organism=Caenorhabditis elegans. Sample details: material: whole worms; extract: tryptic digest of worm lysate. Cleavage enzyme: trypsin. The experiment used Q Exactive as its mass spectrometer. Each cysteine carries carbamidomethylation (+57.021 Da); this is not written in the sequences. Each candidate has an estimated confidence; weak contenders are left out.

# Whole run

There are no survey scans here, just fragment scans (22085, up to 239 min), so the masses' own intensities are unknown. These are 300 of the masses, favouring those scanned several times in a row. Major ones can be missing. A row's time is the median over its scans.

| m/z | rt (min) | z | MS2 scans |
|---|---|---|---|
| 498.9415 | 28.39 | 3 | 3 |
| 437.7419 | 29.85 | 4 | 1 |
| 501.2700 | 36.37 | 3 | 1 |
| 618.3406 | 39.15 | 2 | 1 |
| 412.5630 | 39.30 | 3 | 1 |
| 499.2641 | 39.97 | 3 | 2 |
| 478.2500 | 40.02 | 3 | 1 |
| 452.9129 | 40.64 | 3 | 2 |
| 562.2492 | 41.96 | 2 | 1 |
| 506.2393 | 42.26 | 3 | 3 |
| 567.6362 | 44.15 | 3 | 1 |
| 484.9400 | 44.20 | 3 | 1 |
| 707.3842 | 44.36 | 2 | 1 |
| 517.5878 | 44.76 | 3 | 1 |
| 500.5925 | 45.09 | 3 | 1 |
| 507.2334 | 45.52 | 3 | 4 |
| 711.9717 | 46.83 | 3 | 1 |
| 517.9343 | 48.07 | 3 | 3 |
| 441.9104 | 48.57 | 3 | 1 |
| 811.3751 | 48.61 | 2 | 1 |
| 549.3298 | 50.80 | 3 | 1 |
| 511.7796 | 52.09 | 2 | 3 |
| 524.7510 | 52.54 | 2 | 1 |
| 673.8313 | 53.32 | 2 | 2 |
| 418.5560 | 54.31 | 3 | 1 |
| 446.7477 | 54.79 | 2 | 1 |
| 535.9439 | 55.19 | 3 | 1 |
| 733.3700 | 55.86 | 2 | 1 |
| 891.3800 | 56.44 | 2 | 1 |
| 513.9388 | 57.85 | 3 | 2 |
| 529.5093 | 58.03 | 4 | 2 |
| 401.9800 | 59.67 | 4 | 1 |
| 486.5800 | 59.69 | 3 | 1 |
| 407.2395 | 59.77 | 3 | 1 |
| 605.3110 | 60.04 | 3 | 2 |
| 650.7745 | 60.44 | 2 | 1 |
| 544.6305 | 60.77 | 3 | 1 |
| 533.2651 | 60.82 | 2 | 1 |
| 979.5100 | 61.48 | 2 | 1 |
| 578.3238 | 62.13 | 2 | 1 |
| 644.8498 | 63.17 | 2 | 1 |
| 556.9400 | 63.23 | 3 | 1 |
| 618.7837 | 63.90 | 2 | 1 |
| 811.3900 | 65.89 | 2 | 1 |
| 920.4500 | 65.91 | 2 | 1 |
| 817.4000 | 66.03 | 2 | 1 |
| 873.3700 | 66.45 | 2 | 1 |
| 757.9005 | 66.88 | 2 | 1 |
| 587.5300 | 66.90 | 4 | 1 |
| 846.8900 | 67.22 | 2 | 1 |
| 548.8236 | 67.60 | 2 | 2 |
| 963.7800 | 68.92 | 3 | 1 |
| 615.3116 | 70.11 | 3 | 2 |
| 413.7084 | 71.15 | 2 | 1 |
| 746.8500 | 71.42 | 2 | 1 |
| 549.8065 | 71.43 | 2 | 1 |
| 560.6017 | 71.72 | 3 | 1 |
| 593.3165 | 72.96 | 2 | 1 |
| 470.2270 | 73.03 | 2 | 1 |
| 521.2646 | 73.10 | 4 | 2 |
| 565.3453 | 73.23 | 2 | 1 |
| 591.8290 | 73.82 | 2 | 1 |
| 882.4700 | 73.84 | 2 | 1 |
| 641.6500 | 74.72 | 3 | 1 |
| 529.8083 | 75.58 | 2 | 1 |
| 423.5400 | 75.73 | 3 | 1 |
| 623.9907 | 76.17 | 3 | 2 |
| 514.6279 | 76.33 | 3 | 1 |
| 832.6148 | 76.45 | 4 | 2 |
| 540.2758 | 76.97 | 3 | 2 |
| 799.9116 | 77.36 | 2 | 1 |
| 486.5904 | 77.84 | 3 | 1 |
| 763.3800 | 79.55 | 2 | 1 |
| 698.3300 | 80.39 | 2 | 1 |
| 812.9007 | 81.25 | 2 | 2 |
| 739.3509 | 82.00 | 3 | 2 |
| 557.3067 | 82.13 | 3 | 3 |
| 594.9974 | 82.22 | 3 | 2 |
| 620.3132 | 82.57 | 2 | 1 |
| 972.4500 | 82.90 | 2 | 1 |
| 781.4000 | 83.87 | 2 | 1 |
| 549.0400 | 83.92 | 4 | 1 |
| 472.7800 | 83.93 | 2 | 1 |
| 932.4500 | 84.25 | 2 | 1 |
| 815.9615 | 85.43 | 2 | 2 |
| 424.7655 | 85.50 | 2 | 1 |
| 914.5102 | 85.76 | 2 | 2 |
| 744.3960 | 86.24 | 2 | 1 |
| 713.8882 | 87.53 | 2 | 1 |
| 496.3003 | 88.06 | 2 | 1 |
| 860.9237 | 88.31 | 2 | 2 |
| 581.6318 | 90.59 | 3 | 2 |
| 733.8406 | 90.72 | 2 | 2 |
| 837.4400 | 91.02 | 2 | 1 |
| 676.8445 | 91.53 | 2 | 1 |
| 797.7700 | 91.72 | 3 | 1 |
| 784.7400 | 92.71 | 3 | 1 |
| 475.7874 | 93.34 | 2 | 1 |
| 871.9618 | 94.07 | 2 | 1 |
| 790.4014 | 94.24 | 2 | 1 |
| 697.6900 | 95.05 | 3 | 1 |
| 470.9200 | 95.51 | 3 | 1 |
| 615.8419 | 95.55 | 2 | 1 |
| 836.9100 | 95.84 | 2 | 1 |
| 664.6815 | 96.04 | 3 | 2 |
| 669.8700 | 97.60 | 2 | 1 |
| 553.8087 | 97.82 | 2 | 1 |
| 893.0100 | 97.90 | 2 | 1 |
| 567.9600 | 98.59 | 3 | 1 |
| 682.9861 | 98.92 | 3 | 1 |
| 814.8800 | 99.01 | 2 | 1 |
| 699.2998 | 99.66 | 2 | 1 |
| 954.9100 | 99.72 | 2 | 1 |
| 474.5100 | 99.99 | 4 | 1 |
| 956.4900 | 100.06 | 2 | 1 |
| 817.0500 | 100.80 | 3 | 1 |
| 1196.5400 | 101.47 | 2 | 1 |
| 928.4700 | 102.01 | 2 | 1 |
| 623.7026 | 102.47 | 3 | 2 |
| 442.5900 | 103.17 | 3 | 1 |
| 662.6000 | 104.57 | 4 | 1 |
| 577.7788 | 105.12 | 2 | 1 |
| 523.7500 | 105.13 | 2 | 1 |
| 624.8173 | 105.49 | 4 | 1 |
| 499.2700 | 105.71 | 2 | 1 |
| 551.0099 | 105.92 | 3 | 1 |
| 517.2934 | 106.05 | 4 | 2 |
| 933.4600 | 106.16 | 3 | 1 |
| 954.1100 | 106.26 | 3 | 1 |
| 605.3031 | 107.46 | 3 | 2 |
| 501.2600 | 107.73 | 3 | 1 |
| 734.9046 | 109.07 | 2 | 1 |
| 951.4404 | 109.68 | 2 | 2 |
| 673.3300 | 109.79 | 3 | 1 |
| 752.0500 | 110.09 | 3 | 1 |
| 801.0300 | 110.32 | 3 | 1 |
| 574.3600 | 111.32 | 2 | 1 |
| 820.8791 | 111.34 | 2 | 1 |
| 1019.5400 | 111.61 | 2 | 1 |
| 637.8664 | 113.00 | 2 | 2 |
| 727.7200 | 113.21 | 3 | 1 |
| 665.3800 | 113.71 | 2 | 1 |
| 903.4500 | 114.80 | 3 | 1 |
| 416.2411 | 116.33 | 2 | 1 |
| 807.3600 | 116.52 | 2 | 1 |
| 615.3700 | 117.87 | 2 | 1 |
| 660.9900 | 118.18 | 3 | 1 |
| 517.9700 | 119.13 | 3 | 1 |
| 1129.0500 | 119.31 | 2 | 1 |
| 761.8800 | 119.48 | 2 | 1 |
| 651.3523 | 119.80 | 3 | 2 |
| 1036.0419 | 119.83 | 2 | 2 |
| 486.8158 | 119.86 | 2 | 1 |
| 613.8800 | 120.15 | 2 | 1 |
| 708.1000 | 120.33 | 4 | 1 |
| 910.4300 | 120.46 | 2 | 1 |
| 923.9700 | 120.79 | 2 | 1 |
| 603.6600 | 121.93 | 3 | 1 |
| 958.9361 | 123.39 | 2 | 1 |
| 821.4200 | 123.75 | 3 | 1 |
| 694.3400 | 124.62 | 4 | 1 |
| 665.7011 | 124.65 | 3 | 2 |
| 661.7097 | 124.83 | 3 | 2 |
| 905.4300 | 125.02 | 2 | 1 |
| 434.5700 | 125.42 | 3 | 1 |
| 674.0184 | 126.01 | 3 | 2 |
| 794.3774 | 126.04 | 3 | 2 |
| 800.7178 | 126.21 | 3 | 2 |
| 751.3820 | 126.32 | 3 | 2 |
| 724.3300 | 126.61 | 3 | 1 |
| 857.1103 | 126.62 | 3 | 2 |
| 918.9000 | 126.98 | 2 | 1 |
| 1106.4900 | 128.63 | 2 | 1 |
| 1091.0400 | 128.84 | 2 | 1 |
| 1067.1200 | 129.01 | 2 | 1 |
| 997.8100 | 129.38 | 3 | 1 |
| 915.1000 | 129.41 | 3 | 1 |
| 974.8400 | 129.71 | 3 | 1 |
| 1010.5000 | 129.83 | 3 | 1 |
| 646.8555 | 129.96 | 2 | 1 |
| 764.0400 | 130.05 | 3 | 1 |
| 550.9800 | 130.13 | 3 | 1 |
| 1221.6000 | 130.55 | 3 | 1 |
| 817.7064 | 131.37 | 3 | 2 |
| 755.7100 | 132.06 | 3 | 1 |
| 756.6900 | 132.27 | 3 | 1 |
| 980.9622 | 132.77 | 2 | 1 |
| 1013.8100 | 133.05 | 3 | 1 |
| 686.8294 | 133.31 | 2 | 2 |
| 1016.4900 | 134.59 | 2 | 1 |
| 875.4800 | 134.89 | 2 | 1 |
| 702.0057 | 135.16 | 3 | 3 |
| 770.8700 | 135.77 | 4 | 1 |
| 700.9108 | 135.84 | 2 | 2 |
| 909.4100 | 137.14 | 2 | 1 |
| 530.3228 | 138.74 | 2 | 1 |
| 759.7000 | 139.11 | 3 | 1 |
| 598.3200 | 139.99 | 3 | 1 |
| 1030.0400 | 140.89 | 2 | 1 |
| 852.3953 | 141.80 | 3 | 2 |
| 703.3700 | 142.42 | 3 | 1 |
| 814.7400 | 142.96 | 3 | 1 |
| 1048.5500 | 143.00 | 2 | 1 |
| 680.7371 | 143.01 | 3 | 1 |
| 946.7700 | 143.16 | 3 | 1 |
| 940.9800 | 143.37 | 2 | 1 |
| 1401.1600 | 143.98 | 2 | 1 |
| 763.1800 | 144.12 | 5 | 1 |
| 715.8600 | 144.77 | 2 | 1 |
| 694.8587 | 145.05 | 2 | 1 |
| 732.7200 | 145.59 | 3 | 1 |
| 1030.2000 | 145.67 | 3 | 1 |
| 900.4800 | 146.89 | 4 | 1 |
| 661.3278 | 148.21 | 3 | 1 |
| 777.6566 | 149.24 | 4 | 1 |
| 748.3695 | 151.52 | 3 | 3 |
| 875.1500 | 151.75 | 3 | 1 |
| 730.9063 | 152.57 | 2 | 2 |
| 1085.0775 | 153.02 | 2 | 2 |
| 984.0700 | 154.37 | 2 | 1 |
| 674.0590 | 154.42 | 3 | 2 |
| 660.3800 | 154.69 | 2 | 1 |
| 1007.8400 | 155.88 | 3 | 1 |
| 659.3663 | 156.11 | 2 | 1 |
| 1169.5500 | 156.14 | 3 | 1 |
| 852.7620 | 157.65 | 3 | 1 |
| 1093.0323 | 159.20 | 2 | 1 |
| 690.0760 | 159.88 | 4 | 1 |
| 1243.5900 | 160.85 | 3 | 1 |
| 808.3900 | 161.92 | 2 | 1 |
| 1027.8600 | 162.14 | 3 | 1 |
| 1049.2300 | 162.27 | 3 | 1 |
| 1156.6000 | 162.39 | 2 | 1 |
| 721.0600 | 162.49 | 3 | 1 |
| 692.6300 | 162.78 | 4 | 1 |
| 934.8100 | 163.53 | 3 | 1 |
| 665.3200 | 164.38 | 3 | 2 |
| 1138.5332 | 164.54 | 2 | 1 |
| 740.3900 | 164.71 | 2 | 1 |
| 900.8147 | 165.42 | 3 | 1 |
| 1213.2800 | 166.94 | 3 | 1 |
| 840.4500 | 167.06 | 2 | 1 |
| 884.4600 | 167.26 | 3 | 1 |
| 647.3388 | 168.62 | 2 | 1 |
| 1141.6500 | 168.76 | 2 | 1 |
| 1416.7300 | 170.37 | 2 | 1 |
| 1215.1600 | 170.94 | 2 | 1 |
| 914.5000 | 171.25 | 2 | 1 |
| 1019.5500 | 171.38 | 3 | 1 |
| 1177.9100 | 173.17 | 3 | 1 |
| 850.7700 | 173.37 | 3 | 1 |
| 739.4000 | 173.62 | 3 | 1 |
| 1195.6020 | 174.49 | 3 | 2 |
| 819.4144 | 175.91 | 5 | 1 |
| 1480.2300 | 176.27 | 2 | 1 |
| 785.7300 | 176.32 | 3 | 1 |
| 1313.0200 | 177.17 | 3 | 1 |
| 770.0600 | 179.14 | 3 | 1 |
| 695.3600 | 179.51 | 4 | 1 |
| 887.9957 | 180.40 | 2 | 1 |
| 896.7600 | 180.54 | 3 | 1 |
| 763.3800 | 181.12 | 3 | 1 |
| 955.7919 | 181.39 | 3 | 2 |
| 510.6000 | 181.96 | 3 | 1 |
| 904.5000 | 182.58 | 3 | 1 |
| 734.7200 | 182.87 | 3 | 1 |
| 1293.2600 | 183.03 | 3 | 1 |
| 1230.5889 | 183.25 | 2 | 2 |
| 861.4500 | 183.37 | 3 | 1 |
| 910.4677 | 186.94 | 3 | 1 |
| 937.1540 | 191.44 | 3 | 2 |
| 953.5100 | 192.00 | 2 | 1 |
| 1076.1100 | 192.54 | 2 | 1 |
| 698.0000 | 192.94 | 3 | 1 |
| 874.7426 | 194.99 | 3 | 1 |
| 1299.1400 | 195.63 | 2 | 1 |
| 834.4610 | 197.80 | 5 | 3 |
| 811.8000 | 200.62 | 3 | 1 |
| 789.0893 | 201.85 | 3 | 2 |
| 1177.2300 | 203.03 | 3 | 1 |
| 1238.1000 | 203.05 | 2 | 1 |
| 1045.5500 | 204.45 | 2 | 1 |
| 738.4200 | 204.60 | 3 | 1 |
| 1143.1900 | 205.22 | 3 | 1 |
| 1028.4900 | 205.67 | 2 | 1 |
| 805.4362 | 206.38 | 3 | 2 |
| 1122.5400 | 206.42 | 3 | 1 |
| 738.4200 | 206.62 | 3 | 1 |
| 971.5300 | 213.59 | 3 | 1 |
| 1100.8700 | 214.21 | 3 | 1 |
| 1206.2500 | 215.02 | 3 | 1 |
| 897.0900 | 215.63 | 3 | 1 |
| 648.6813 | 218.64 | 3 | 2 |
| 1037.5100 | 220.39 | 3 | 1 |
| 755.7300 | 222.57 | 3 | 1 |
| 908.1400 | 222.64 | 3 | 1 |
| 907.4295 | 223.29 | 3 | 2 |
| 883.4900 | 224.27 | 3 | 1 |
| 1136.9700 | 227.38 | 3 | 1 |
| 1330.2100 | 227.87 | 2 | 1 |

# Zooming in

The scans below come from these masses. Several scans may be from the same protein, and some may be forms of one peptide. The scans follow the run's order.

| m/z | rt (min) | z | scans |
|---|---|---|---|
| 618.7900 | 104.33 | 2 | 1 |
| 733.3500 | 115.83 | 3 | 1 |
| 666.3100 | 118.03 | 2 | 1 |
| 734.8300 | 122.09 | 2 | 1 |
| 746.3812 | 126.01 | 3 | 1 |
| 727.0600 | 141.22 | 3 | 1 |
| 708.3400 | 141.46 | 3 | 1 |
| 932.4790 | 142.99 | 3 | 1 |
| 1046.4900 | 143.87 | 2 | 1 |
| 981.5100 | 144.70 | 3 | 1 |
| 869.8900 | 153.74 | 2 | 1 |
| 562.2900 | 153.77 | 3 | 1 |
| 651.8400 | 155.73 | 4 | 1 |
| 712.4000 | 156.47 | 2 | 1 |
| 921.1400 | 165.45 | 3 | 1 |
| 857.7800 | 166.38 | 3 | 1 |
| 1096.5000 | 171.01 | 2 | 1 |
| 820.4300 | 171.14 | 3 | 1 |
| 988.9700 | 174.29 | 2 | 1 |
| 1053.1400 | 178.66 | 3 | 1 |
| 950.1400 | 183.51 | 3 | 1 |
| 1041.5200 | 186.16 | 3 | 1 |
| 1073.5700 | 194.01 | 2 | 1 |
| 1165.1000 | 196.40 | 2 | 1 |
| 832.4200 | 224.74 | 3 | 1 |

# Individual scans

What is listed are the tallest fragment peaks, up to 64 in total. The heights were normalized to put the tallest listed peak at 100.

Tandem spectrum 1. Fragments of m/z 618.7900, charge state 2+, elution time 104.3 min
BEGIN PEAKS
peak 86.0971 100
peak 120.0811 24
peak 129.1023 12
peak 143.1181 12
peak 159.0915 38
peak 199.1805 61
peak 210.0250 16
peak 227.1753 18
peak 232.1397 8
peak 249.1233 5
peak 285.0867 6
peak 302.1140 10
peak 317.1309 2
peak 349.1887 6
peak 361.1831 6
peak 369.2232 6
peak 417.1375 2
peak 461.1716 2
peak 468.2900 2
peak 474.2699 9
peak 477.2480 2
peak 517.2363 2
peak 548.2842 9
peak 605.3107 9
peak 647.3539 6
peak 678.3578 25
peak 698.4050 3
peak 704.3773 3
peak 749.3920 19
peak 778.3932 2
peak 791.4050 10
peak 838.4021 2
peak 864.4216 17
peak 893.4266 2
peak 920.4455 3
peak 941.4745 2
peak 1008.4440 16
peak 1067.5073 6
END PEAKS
Best hit: ADWDAGFIEGR (90%)
Fragment annotation: y2 +GR 232.14 | y3 +E 361.18 | y4 +I 474.27 | y6 +GF 678.36 | y7 +A 749.39 | y8 +D 864.42 | y9-NH3 2+ 517.24 | int(DW) 302.11 | int(DWD) 417.14 | L/I immonium 86.10 | F immonium 120.08 | W immonium 159.09
Another precursor seems to contribute: LIDDMVAQAMK (2+), giving b2 227.18 | y3 349.19 | y4 477.25 | y5 548.28 | y6 647.35 | y7 778.39 | y8 893.43 | y9 1008.44

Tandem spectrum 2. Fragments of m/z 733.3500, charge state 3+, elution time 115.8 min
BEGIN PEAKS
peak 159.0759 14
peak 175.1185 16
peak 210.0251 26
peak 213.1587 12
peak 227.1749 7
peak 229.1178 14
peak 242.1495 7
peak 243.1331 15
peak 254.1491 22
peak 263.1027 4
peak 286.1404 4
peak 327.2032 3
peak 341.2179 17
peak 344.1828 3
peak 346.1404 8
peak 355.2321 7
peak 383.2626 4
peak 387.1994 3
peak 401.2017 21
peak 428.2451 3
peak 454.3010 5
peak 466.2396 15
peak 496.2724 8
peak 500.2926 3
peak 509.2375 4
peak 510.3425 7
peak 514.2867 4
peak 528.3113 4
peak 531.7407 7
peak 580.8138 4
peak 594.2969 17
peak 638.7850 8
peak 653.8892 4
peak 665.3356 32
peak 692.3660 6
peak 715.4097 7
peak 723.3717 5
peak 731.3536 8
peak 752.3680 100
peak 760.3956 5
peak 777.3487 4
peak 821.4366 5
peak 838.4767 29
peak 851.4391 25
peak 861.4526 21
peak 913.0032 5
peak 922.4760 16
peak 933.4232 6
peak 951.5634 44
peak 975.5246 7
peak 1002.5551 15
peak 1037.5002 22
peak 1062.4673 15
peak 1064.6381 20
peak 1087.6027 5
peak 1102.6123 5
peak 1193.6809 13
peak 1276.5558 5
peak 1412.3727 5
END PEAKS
Best hit: SAETDKVMAEVDAVSAQYQR (99%)
Fragment annotation: y1 +R 175.12 | y3 +YQ 466.24 | y4 +Q 594.30 | y5 +A 665.34 | y6 +S 752.37 | y7 +V 851.44 | y8 +A 922.48 | y9 +D 1037.50 | b2 +SA 159.08 | b7 731.35 | b9 +MA 933.42 | b10 +E 1062.47 | b10 2+ 531.74 | b12 +VD 1276.56 | b12 2+ 638.79 | int(EV) 229.12 | int(VDA) 286.14

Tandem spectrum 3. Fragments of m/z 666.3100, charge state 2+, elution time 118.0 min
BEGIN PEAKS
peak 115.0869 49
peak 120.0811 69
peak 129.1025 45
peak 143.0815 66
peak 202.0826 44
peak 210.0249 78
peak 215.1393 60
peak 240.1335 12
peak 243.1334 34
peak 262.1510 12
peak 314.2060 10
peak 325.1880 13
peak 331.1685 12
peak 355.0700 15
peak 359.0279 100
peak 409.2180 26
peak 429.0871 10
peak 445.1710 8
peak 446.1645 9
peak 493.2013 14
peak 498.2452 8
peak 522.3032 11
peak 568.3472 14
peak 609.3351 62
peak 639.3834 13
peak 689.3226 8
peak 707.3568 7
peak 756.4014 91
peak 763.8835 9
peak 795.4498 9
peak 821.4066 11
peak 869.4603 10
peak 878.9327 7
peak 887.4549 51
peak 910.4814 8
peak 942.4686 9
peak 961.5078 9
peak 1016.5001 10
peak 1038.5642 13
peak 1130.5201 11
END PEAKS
Best hit: NSNEMFSIFSR (99%)
Fragment annotation: y2 +SR 262.15 | y3 +F 409.22 | y4 +I 522.30 | y5 +S 609.34 | y6 +F 756.40 | y7 +M 887.45 | y8 +E 1016.50 | y9 +N 1130.52 | b2 +NS 202.08 | b4 +NE 445.17 | F immonium 120.08

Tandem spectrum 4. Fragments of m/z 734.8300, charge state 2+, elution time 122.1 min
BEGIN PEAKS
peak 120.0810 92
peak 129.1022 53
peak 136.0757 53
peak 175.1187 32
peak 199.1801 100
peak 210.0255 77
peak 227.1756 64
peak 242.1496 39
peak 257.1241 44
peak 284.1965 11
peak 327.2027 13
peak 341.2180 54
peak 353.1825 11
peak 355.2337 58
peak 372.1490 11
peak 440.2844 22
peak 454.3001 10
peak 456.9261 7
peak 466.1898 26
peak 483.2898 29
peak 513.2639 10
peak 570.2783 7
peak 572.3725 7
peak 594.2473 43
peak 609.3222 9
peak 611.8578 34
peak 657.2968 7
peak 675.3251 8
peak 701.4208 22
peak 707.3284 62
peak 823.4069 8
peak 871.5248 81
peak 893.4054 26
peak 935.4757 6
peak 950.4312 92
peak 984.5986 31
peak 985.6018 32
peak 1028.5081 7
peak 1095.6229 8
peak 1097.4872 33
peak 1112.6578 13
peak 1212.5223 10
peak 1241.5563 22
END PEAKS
Best hit: AANDFGWLQCMR (99%)
Fragment annotation: y1 +R 175.12 | y3 +CM 466.19 | y4 +Q 594.25 | y5 +L 707.33 | y6 +W 893.41 | y7 +G 950.43 | y8 +F 1097.49 | y9 +D 1212.52 | b3 +AAN 257.12 | b4 +D 372.15 | F immonium 120.08
Another precursor seems to contribute: LLQQIGLENVIVK (2+), giving b2 227.18 | b3 355.23 | b4 483.29 | y5 572.37 | y6 701.42 | y8 871.52 | y9 984.60 | y10 1112.66

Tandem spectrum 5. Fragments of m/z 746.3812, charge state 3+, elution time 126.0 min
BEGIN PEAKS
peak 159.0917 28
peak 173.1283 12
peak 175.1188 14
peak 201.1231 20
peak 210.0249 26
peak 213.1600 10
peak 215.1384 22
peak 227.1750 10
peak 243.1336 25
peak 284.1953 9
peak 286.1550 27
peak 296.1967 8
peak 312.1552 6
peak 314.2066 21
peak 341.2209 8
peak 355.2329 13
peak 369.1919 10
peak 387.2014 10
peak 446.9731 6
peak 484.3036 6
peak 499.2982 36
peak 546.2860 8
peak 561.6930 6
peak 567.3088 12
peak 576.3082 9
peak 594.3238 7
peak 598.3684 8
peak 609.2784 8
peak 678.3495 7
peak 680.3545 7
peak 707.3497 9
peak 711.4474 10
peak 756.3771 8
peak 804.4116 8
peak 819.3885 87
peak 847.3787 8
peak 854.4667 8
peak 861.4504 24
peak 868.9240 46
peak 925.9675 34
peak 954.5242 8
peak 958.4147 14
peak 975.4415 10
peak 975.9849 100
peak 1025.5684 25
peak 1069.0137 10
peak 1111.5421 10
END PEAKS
Best hit: VWTLVFSQSEEVEELRER as its M+1 isotope (90%)
Fragment annotation: y1 +R 175.12 | y13 2+ 819.39 | y14 2+ +V 868.92 | y16 2+ +TL 975.98 | y17 2+ +W 1069.01 | b2 +VW 286.16 | b3 +T 387.20 | b3-H2O 369.19 | int(LV) 213.16 | int(TL) 215.14 | int(EL) 243.13 | int(TLV-H2O) 296.20 | int(TLV) 314.21 | W immonium 159.09

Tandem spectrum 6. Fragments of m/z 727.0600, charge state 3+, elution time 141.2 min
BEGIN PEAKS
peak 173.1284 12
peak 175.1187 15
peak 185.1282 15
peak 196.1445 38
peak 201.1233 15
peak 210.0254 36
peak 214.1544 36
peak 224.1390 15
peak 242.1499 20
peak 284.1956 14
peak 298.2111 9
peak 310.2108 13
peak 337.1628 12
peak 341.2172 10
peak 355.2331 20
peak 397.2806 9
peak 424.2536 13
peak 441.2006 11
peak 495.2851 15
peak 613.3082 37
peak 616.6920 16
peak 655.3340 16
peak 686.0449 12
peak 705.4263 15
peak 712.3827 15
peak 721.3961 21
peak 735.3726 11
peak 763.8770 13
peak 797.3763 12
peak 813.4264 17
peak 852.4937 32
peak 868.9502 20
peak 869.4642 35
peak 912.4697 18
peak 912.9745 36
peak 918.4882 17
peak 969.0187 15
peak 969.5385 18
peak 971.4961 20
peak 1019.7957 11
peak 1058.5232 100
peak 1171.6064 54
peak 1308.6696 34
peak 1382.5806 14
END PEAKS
Best hit: QLISPLAFHLSSATVFYQR as its M+1 isotope (99%)
Fragment annotation: y1 +R 175.12 | y4 +FYQ 613.31 | y5 +V 712.38 | y6 +T 813.43 | y8 +SA 971.50 | y9 +S 1058.52 | y10 +L 1171.61 | y11 +H 1308.67 | y15 2+ 868.95 | y16 2+ +S 912.47 | y17 2+ +I 969.02 | b2 +QL 242.15 | b3 +I 355.23 | b2-H2O 224.14 | b4-H2O 424.25 | b7-H2O 705.43 | b8-H2O 852.49 | b9-H2O 2+ 495.29 | a2 214.15 | int(IS-CO) 173.13 | int(LA) 185.13 | int(IS) 201.12 | y16 2+ iso1 912.97

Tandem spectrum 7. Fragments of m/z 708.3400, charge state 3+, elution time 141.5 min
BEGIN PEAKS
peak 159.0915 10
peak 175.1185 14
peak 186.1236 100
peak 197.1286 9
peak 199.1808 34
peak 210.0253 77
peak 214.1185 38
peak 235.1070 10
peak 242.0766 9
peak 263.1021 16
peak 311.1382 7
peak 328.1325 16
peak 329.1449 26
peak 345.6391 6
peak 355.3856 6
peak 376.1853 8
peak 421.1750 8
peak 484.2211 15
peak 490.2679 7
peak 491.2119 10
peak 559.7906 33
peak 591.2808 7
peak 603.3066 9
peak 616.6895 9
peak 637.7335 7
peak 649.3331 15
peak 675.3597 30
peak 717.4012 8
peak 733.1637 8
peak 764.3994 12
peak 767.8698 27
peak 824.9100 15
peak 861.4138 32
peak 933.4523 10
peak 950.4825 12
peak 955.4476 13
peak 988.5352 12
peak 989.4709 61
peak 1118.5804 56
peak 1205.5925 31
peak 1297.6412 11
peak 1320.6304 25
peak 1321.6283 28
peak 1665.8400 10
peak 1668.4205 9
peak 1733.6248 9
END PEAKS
Best hit: NVDFLDVDSPAWENAFKR (90%)
Fragment annotation: y1 +R 175.12 | y6 764.40 | y7 +W 950.48 | y9 +PA 1118.58 | y9 2+ 559.79 | y10 +S 1205.59 | y10 2+ 603.31 | y11 +D 1320.63 | y13 2+ +DV 767.87 | y16 2+ +DFL 955.45 | b2 +NV 214.12 | b3 +D 329.14 | y7-NH3 933.45 | b3-H2O 311.14 | a2 186.12 | int(DF-CO) 235.11 | int(DF) 263.10 | int(DFL) 376.19 | int(PAWE) 484.22 | int(DFLD) 491.21 | W immonium 159.09 | y11 iso1 1321.63

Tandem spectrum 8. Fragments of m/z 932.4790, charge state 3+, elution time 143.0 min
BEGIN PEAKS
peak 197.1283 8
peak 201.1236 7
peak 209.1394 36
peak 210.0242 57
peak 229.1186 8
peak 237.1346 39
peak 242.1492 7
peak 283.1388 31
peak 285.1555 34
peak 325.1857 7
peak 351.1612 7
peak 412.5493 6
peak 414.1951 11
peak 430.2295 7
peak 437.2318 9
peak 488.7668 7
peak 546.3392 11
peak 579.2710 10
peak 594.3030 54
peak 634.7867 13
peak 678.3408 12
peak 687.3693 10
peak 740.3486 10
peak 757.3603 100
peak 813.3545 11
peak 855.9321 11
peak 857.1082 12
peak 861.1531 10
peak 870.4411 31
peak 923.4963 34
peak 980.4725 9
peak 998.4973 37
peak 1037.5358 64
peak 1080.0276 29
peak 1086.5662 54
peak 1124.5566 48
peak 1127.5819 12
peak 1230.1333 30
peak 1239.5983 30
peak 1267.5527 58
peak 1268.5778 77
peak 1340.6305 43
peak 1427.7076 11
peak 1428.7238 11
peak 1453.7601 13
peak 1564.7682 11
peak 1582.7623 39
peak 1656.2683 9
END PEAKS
Best hit: HVPIVYVDYPGQTSLQQIYGTFNR (90%)
Fragment annotation: y5 594.30 | y6 +Y 757.36 | y7 +I 870.44 | y8 +Q 998.50 | y12 1427.71 | b2 +HV 237.13 | b5 +PIV 546.34 | b8 +YVD 923.50 | b9 +Y 1086.57 | y6-NH3 740.35 | a2 209.14 | int(PGQ) 283.14 | int(QTSL) 430.23 | int(PIVYVD) 687.37

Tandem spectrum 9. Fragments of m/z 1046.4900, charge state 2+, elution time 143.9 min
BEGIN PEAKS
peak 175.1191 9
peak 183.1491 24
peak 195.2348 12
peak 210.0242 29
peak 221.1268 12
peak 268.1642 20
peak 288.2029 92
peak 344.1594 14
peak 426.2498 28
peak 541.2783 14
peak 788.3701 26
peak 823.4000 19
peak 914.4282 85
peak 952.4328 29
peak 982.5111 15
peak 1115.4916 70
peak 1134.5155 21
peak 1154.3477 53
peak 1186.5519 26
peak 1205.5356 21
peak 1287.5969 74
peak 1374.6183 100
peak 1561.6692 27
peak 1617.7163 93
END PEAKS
Best hit: YTPLGWSTAYEFSDADLR (99%)
Fragment annotation: y1 +R 175.12 | y2 +L 288.20 | y7 823.40 | y8 +E 952.43 | y9 +Y 1115.49 | y10 +A 1186.55 | y11 +T 1287.60 | y12 +S 1374.62 | y14 +GW 1617.72 | y16 2+ +PL 914.43 | b3-H2O 344.16 | int(PLG) 268.16 | int(PLGWS) 541.28

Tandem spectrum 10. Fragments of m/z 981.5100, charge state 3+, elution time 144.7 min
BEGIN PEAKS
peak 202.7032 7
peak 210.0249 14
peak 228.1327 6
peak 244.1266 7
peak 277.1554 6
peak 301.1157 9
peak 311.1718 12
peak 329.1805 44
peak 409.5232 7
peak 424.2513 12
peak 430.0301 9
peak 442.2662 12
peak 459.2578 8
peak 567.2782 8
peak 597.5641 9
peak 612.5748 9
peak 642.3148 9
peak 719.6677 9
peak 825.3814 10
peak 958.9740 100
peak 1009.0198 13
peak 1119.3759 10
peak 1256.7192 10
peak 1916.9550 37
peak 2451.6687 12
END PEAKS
Best hit: LNTLLANGEVPGLFEGDEHTTLMTQIK as its M+1 isotope (45%) or LNTLLAN[+0.9840]GEVPGLFEGDEHTTLMTQIK (15%)
Fragment annotation (best match): y14 2+ 825.38 | y17 +PGL 1916.96 | y17 2+ 958.97 | b2 +LN 228.13 | b3 +T 329.18 | b4 +L 442.27 | y8-H2O 2+ 459.26 | b3-H2O 311.17 | b4-H2O 424.25 | int(NGE) 301.12

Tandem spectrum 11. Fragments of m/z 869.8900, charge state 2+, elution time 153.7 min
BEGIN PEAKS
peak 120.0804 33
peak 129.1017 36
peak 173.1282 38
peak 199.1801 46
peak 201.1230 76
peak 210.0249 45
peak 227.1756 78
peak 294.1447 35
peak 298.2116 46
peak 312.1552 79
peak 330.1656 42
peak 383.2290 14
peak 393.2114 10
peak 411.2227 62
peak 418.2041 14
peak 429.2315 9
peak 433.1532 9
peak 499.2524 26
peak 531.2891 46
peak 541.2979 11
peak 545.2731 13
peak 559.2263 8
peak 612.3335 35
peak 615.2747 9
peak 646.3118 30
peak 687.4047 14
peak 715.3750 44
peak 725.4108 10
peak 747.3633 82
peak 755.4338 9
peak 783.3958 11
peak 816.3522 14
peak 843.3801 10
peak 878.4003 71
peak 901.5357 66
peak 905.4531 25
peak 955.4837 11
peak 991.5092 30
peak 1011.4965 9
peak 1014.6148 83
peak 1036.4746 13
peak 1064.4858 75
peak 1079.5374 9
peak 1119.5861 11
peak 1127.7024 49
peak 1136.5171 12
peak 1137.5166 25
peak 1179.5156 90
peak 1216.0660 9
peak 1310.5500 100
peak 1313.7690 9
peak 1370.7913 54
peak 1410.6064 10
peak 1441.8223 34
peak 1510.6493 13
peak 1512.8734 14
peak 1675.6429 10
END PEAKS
Best hit: EVTVMDWMTDLNER (99%)
Fragment annotation: y3 +NER 418.20 | y4 +L 531.29 | y5 +D 646.31 | y6 +T 747.36 | y7 +M 878.40 | y8 +W 1064.49 | y9 +D 1179.52 | y10 +M 1310.55 | y12 +TV 1510.65 | b3 +EVT 330.17 | b4 +V 429.23 | b3-H2O 312.16 | b4-H2O 411.22 | b7-H2O 843.38 | a2 201.12 | int(MDW) 433.15

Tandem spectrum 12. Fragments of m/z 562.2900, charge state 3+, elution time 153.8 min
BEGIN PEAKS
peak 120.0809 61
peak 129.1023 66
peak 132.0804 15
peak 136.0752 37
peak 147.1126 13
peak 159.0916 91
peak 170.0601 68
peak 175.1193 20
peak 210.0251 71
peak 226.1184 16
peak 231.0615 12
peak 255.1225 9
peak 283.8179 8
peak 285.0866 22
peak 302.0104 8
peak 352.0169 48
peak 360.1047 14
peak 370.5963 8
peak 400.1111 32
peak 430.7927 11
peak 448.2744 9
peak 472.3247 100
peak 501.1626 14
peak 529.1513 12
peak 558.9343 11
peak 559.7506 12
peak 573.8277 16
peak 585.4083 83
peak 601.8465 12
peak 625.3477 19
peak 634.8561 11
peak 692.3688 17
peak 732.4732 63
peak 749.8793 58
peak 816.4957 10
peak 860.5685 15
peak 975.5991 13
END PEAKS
Best hit: WDDEYDKFIALLR as its M+1 isotope (99%)
Fragment annotation: y1 +R 175.12 | y4 +ALL 472.32 | y5 +I 585.41 | y6 +F 732.47 | y7 +K 860.57 | y7 2+ 430.79 | y8 +D 975.60 | y10-H2O 2+ 625.35 | int(DD) 231.06 | int(DDE) 360.10 | F immonium 120.08 | Y immonium 136.08 | W immonium 159.09

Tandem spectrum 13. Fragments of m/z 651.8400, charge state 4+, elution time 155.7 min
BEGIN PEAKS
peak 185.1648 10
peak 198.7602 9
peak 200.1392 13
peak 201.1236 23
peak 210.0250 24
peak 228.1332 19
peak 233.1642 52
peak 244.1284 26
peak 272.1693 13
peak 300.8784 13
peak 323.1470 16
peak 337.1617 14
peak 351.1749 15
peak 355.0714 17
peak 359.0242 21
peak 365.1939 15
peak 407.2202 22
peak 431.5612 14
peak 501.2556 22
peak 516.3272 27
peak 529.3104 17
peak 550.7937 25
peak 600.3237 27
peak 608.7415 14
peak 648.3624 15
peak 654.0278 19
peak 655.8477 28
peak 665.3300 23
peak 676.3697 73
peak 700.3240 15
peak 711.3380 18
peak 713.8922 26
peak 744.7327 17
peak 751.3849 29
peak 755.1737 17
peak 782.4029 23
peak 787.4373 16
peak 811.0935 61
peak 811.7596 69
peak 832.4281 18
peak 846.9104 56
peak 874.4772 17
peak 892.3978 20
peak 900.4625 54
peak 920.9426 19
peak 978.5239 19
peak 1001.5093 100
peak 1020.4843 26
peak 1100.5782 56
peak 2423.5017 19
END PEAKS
Best hit: TAAEGDVKEYIVQVVTSHFGLSPR as its M+1 isotope (98%)
Fragment annotation: y2 +PR 272.17 | y5 +GLS 529.31 | y6 +F 676.37 | y7 2+ +H 407.22 | y8 +S 900.46 | y9 +T 1001.51 | y9 2+ 501.26 | y10 +V 1100.58 | y10 2+ 550.79 | y11 2+ +V 600.32 | y13 2+ +VQ 713.89 | y17 3+ 654.03 | y22 3+ 811.09 | b3 +TAA 244.13 | y4-NH3 2+ 228.13 | y12-NH3 2+ 655.85 | int(VT) 201.12

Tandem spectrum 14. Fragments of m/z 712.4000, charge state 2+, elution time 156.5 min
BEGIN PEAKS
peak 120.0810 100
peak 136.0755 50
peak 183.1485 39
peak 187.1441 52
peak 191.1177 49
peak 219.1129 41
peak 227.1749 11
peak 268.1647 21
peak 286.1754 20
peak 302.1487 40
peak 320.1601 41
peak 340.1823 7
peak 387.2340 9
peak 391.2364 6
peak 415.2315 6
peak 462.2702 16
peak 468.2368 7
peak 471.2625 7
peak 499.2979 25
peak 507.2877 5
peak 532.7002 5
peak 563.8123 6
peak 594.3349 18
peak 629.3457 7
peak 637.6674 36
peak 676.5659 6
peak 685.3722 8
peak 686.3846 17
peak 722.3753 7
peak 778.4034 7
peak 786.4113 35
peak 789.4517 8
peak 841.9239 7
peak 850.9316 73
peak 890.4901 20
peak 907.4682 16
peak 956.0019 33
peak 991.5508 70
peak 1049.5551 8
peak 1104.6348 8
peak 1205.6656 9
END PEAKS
Best hit: FATITTDVLALMK (99%)
Fragment annotation: y3 +LMK 391.24 | y4 +A 462.27 | y7 +DVL 789.45 | y8 +T 890.49 | y9 +T 991.55 | y10 +I 1104.63 | y11 +T 1205.67 | b2 +FA 219.11 | b3 +T 320.16 | y11-H2O 2+ 594.33 | b3-H2O 302.15 | b4-H2O 415.23 | a2 191.12 | int(ATI-H2O) 268.16 | int(ATI) 286.18 | F immonium 120.08

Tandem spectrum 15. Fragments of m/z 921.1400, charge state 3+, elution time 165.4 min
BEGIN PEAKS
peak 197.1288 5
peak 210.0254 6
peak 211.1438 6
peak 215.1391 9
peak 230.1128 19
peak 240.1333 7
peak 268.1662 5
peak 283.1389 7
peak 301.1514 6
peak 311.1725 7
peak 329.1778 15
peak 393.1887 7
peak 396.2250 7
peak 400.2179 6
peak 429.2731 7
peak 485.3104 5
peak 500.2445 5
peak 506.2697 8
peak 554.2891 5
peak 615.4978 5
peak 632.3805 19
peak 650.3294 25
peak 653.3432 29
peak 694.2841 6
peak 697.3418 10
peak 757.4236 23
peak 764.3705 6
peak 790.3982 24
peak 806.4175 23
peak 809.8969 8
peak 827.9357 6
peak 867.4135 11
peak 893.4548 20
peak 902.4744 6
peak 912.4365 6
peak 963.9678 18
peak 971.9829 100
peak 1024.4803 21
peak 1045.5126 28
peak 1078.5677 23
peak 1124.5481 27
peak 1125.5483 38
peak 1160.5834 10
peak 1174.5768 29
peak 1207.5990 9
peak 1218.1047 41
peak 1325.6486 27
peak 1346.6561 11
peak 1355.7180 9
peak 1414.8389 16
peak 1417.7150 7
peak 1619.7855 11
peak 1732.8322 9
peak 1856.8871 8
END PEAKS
Best hit: IATQVSAFPLNGGSAWEQLHFLMSR as its M+1 isotope (98%)
Fragment annotation: y3 +MSR 393.19 | y4 +L 506.27 | y5 +F 653.34 | y6 +H 790.40 | y9 +EQL 1160.58 | y10 +W 1346.66 | y11 +A 1417.72 | y14 2+ +GGS 809.90 | y15 +N 1732.83 | y17 2+ +PL 971.98 | y18 2+ +F 1045.51 | y20 2+ +SA 1124.55 | b3-H2O 268.17 | b4-H2O 396.23 | int(ATQ-H2O) 283.14 | int(ATQ) 301.15 | int(TQV-H2O) 311.17 | int(TQV) 329.18 | int(ATQV) 400.22

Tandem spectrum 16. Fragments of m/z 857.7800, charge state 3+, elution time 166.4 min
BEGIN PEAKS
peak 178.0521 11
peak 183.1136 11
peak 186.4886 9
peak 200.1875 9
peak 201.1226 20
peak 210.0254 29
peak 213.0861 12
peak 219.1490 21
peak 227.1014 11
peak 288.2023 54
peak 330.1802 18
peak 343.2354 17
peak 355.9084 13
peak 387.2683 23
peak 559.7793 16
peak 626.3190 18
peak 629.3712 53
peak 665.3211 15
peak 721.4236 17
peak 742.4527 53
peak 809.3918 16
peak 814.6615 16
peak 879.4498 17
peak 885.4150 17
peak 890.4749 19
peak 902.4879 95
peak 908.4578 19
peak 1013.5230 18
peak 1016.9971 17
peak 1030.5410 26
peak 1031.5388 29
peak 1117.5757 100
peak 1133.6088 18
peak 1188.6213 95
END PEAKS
Best hit: VTFVNFTVTSSSLASQCLNQVLR (90%)
Fragment annotation: y2 +LR 288.20 | y3 +V 387.27 | y5 +NQ 629.37 | y6 +L 742.45 | y7 +C 902.49 | y8 +Q 1030.54 | y9 +S 1117.58 | y10 +A 1188.62 | b2 +VT 201.12 | y8-NH3 1013.52 | b2-H2O 183.11 | b3-H2O 330.18 | b8-H2O 890.47 | y8 iso1 1031.54

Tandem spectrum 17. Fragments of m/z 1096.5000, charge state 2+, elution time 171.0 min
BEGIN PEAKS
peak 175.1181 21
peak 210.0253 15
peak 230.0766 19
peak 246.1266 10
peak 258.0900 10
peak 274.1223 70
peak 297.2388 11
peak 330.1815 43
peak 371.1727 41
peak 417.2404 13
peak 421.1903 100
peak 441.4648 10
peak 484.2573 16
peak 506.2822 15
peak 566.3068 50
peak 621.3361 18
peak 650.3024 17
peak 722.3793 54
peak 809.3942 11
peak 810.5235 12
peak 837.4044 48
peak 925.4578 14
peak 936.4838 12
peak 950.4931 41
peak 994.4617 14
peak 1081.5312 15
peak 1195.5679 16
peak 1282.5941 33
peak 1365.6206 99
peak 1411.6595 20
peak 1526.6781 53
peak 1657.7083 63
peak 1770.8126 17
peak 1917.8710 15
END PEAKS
Best hit: LCFIMDESNMLDTGFLER as its M+1 isotope (99%)
Fragment annotation: y1 +R 175.12 | y3 +LE 417.24 | y5 +GF 621.34 | y6 +T 722.38 | y7 +D 837.40 | y8 +L 950.49 | y9 +M 1081.53 | y10 +N 1195.57 | y11 +S 1282.59 | y12 +E 1411.66 | y13 +D 1526.68 | y14 +M 1657.71 | y15 +I 1770.81 | y16 +F 1917.87 | b2 +LC 274.12 | b3 +F 421.19 | a2 246.13

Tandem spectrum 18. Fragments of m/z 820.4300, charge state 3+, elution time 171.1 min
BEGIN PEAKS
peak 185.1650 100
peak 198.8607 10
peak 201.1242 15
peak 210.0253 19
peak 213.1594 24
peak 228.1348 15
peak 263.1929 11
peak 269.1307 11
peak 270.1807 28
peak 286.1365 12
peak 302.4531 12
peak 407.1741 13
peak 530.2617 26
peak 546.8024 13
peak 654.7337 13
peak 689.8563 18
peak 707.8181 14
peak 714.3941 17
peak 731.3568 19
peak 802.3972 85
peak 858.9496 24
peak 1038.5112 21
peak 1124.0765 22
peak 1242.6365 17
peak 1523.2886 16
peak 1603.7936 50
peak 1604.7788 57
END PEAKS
Best hit: VIGIDMLIPEHYDYPEISLLK as its M+1 isotope (85%)
Fragment annotation: y13 1603.79 | y13 2+ 802.40 | y14 2+ +I 858.95 | y17 2+ +DML 1038.51 | b2 +VI 213.16 | b3 +G 270.18 | a2 185.17 | int(IS) 201.12 | int(GID) 286.14

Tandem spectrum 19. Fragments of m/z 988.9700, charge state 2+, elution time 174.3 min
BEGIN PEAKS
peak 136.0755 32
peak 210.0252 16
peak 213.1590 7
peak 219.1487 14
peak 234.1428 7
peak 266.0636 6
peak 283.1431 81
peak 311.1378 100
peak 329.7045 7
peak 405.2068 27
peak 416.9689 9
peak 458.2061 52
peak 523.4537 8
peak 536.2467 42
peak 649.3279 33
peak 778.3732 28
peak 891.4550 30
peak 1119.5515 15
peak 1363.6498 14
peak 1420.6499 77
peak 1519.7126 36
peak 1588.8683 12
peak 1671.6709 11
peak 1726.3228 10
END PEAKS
Best hit: FYFVGDEDLLEIMGNSK (99%)
Fragment annotation: y2 +SK 234.14 | y4 +GN 405.21 | y5 +M 536.25 | y6 +I 649.33 | y7 +E 778.37 | y8 +L 891.46 | y10 +DL 1119.55 | y12 +DE 1363.65 | y13 +G 1420.65 | y14 +V 1519.71 | b2 +FY 311.14 | b3 +F 458.21 | a2 283.14 | Y immonium 136.08

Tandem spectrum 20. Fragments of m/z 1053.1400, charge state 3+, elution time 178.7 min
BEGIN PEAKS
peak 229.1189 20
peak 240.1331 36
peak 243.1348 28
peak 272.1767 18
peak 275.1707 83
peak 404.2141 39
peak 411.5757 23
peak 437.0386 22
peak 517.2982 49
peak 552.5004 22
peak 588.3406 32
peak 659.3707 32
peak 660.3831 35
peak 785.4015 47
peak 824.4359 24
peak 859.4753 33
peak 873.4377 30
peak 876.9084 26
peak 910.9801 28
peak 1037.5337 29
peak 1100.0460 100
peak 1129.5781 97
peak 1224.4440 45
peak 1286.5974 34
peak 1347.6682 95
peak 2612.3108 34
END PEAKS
Best hit: TAPCNSEDYADVDCLVAFGADNIAAIEKQ (90%)
Fragment annotation: y2 +KQ 275.17 | y3 +E 404.21 | y4 +I 517.30 | y5 +A 588.34 | y6 +A 659.37 | y11 1129.58 | y13 +AF 1347.67 | b11 1224.44 | int(IE) 243.13

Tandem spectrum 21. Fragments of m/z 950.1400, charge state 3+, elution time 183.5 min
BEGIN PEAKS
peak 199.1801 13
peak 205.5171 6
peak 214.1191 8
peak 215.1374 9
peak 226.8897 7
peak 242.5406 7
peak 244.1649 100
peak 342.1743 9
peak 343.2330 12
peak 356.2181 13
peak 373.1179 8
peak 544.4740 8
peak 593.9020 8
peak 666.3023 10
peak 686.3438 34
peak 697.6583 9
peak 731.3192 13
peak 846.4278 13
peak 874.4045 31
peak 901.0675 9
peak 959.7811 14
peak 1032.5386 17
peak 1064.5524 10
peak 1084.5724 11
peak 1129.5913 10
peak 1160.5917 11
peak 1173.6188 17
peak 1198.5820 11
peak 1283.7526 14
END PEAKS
Best hit: MGSAALEDVAEQQMLIQSVCETLVPK as its M+1 isotope (60%)
Fragment annotation: y2 +PK 244.16 | y3 +V 343.23 | y7 846.43 | y9 +SV 1032.54 | y10 +Q 1160.59 | b9 874.40 | int(TL) 215.14

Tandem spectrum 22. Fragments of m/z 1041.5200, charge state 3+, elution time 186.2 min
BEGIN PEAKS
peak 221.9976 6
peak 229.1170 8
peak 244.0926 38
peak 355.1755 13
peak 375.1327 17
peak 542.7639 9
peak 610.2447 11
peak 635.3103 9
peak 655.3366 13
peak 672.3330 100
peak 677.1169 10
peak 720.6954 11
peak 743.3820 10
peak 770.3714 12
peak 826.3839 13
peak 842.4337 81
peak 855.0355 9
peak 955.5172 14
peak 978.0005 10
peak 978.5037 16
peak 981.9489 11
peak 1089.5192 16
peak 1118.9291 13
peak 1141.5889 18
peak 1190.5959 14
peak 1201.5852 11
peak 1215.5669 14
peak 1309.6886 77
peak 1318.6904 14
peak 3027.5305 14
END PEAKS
Best hit: DQMIGWVEELKNEQLPAWLGLPNNAEK (90%)
Fragment annotation: y6 672.33 | y8 +GL 842.43 | y9 +L 955.52 | y10 +W 1141.59 | y12 +PA 1309.69 | b2 +DQ 244.09 | b3 +M 375.13 | int(VE) 229.12 | int(PAW) 355.18

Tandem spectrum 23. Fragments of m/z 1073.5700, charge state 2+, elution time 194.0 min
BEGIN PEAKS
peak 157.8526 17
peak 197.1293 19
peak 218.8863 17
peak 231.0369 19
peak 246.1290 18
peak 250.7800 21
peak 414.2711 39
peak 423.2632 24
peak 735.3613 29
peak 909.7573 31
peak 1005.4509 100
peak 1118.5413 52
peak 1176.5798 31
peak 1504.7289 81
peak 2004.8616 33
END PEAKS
Best hit: LTLEAICILLGENVGTDWK as its M+1 isotope (60%)
Fragment annotation: y9 1005.45 | y10 +L 1118.54 | y13 +CIL 1504.73 | b2-H2O 197.13

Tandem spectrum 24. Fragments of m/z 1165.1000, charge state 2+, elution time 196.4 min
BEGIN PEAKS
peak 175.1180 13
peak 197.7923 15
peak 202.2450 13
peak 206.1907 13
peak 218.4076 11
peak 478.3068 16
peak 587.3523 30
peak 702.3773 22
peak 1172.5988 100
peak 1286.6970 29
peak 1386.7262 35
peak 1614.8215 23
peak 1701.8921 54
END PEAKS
Best hit: VNWNLSDLTLGQVWDADILR as its M+1 isotope (55%) or VN[+0.9840]WNLSDLTLGQVWDADILR (20%) or VNWN[+0.9840]LSDLTLGQVWDADILR (10%)
Fragment annotation (best match): y1 +R 175.12 | y5 587.35 | y6 +D 702.38 | y10 1172.60 | y12 +TL 1386.73 | y14 +DL 1614.82 | y15 +S 1701.89

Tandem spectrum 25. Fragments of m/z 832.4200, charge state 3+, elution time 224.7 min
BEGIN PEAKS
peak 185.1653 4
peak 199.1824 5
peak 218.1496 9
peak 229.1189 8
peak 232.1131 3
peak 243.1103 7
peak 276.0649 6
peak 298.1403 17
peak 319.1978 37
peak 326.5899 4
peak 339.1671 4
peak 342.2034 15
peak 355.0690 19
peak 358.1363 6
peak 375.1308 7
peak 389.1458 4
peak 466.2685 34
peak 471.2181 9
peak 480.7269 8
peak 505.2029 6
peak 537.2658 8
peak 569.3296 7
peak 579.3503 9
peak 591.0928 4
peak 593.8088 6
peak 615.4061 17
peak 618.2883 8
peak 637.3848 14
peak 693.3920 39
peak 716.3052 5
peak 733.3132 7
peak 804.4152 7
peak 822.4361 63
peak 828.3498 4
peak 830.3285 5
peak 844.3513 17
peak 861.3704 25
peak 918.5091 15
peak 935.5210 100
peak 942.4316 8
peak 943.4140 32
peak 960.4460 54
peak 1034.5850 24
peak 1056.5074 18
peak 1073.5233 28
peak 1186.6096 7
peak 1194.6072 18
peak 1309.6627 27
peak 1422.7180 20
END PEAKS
Best hit: IDNQFDQVLLDCVLENLFTAK (99%)
Fragment annotation: y2 +AK 218.15 | y3 +T 319.20 | y4 +F 466.27 | y5 +L 579.35 | y6 +N 693.39 | y7 +E 822.44 | y8 +L 935.52 | y9 +V 1034.59 | y10 +C 1194.61 | y11 +D 1309.66 | y12 +L 1422.72 | b2 +ID 229.12 | b4 +NQ 471.22 | b5 +F 618.29 | b6 +D 733.31 | b7 +Q 861.37 | b8 +V 960.45 | b9 +L 1073.52 | b10 +L 1186.61 | y7-H2O 804.42 | b7-NH3 844.35 | b8-H2O 942.43 | b8-NH3 943.41 | b9-NH3 1056.51 | int(NQ) 243.11 | int(DC) 276.06 | int(LLD) 342.20 | int(DNQ) 358.14 | int(DCV) 375.13 | int(LDC) 389.15 | int(DNQF) 505.20

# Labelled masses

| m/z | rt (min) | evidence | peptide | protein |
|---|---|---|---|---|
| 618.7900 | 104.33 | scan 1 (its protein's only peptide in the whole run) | ADWDAGFIEGR | ncbp-2 (rests on one peptide) |
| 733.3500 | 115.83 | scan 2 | SAETDKVMAEVDAVSAQYQR | dhc-1 |
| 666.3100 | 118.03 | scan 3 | NSNEMFSIFSR | dhc-1 |
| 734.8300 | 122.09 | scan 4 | AANDFGWLQCMR | dhc-1 |
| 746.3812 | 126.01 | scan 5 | VWTLVFSQSEEVEELRER as its M+1 isotope | dhc-1 |
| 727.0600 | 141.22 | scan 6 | QLISPLAFHLSSATVFYQR as its M+1 isotope | dhc-1 |
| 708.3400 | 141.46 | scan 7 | NVDFLDVDSPAWENAFKR | dhc-1 |
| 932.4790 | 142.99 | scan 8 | HVPIVYVDYPGQTSLQQIYGTFNR | dhc-1 |
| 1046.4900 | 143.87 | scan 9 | YTPLGWSTAYEFSDADLR | dhc-1 |
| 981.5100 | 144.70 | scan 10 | LNTLLANGEVPGLFEGDEHTTLMTQIK as its M+1 isotope (only a guess) | dhc-1, if the peptide is right |
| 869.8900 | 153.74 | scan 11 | EVTVMDWMTDLNER | dhc-1 |
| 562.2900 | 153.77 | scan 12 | WDDEYDKFIALLR as its M+1 isotope | dhc-1 |
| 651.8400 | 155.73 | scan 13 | TAAEGDVKEYIVQVVTSHFGLSPR as its M+1 isotope | dhc-1 |
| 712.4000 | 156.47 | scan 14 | FATITTDVLALMK | dhc-1 |
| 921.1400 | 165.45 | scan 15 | IATQVSAFPLNGGSAWEQLHFLMSR as its M+1 isotope | dhc-1 |
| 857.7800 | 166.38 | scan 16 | VTFVNFTVTSSSLASQCLNQVLR | dhc-1 |
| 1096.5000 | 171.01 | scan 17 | LCFIMDESNMLDTGFLER as its M+1 isotope | dhc-1 |
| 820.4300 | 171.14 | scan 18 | VIGIDMLIPEHYDYPEISLLK as its M+1 isotope | - |
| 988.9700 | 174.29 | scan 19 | FYFVGDEDLLEIMGNSK | dhc-1 |
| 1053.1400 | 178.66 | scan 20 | TAPCNSEDYADVDCLVAFGADNIAAIEKQ | ule-4 |
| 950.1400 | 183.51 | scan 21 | MGSAALEDVAEQQMLIQSVCETLVPK as its M+1 isotope (uncertain) | dhc-1, if the peptide is right |
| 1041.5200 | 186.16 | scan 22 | DQMIGWVEELKNEQLPAWLGLPNNAEK | dhc-1 |
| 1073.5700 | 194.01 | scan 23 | LTLEAICILLGENVGTDWK as its M+1 isotope (uncertain) | dhc-1, if the peptide is right |
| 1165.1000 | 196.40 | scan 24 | VNWNLSDLTLGQVWDADILR as its M+1 isotope (uncertain) | dhc-1 |
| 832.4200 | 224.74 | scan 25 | IDNQFDQVLLDCVLENLFTAK | dhc-1 |

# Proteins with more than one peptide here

- Scans 2, 3, 4, 5, 6, 7, 8, 9, 11, 12, 13, 14, 15, 16, 17, 19, 22, 24 and 25: 19 peptides of Dynein heavy chain, cytoplasmic (dhc-1, Q19020). These scans cover residues 17-40, 127-151, 419-431, 517-534, 559-569, 900-917, 1389-1408, 1535-1547, 1596-1612, 1791-1802, 2672-2695, 2933-2950, 3639-3661, 3727-3746, 4144-4161, 4204-4224, 4251-4277, 4409-4422 and 4540-4558 of its 4568 residues. Scans 10, 21 and 23 may belong here too.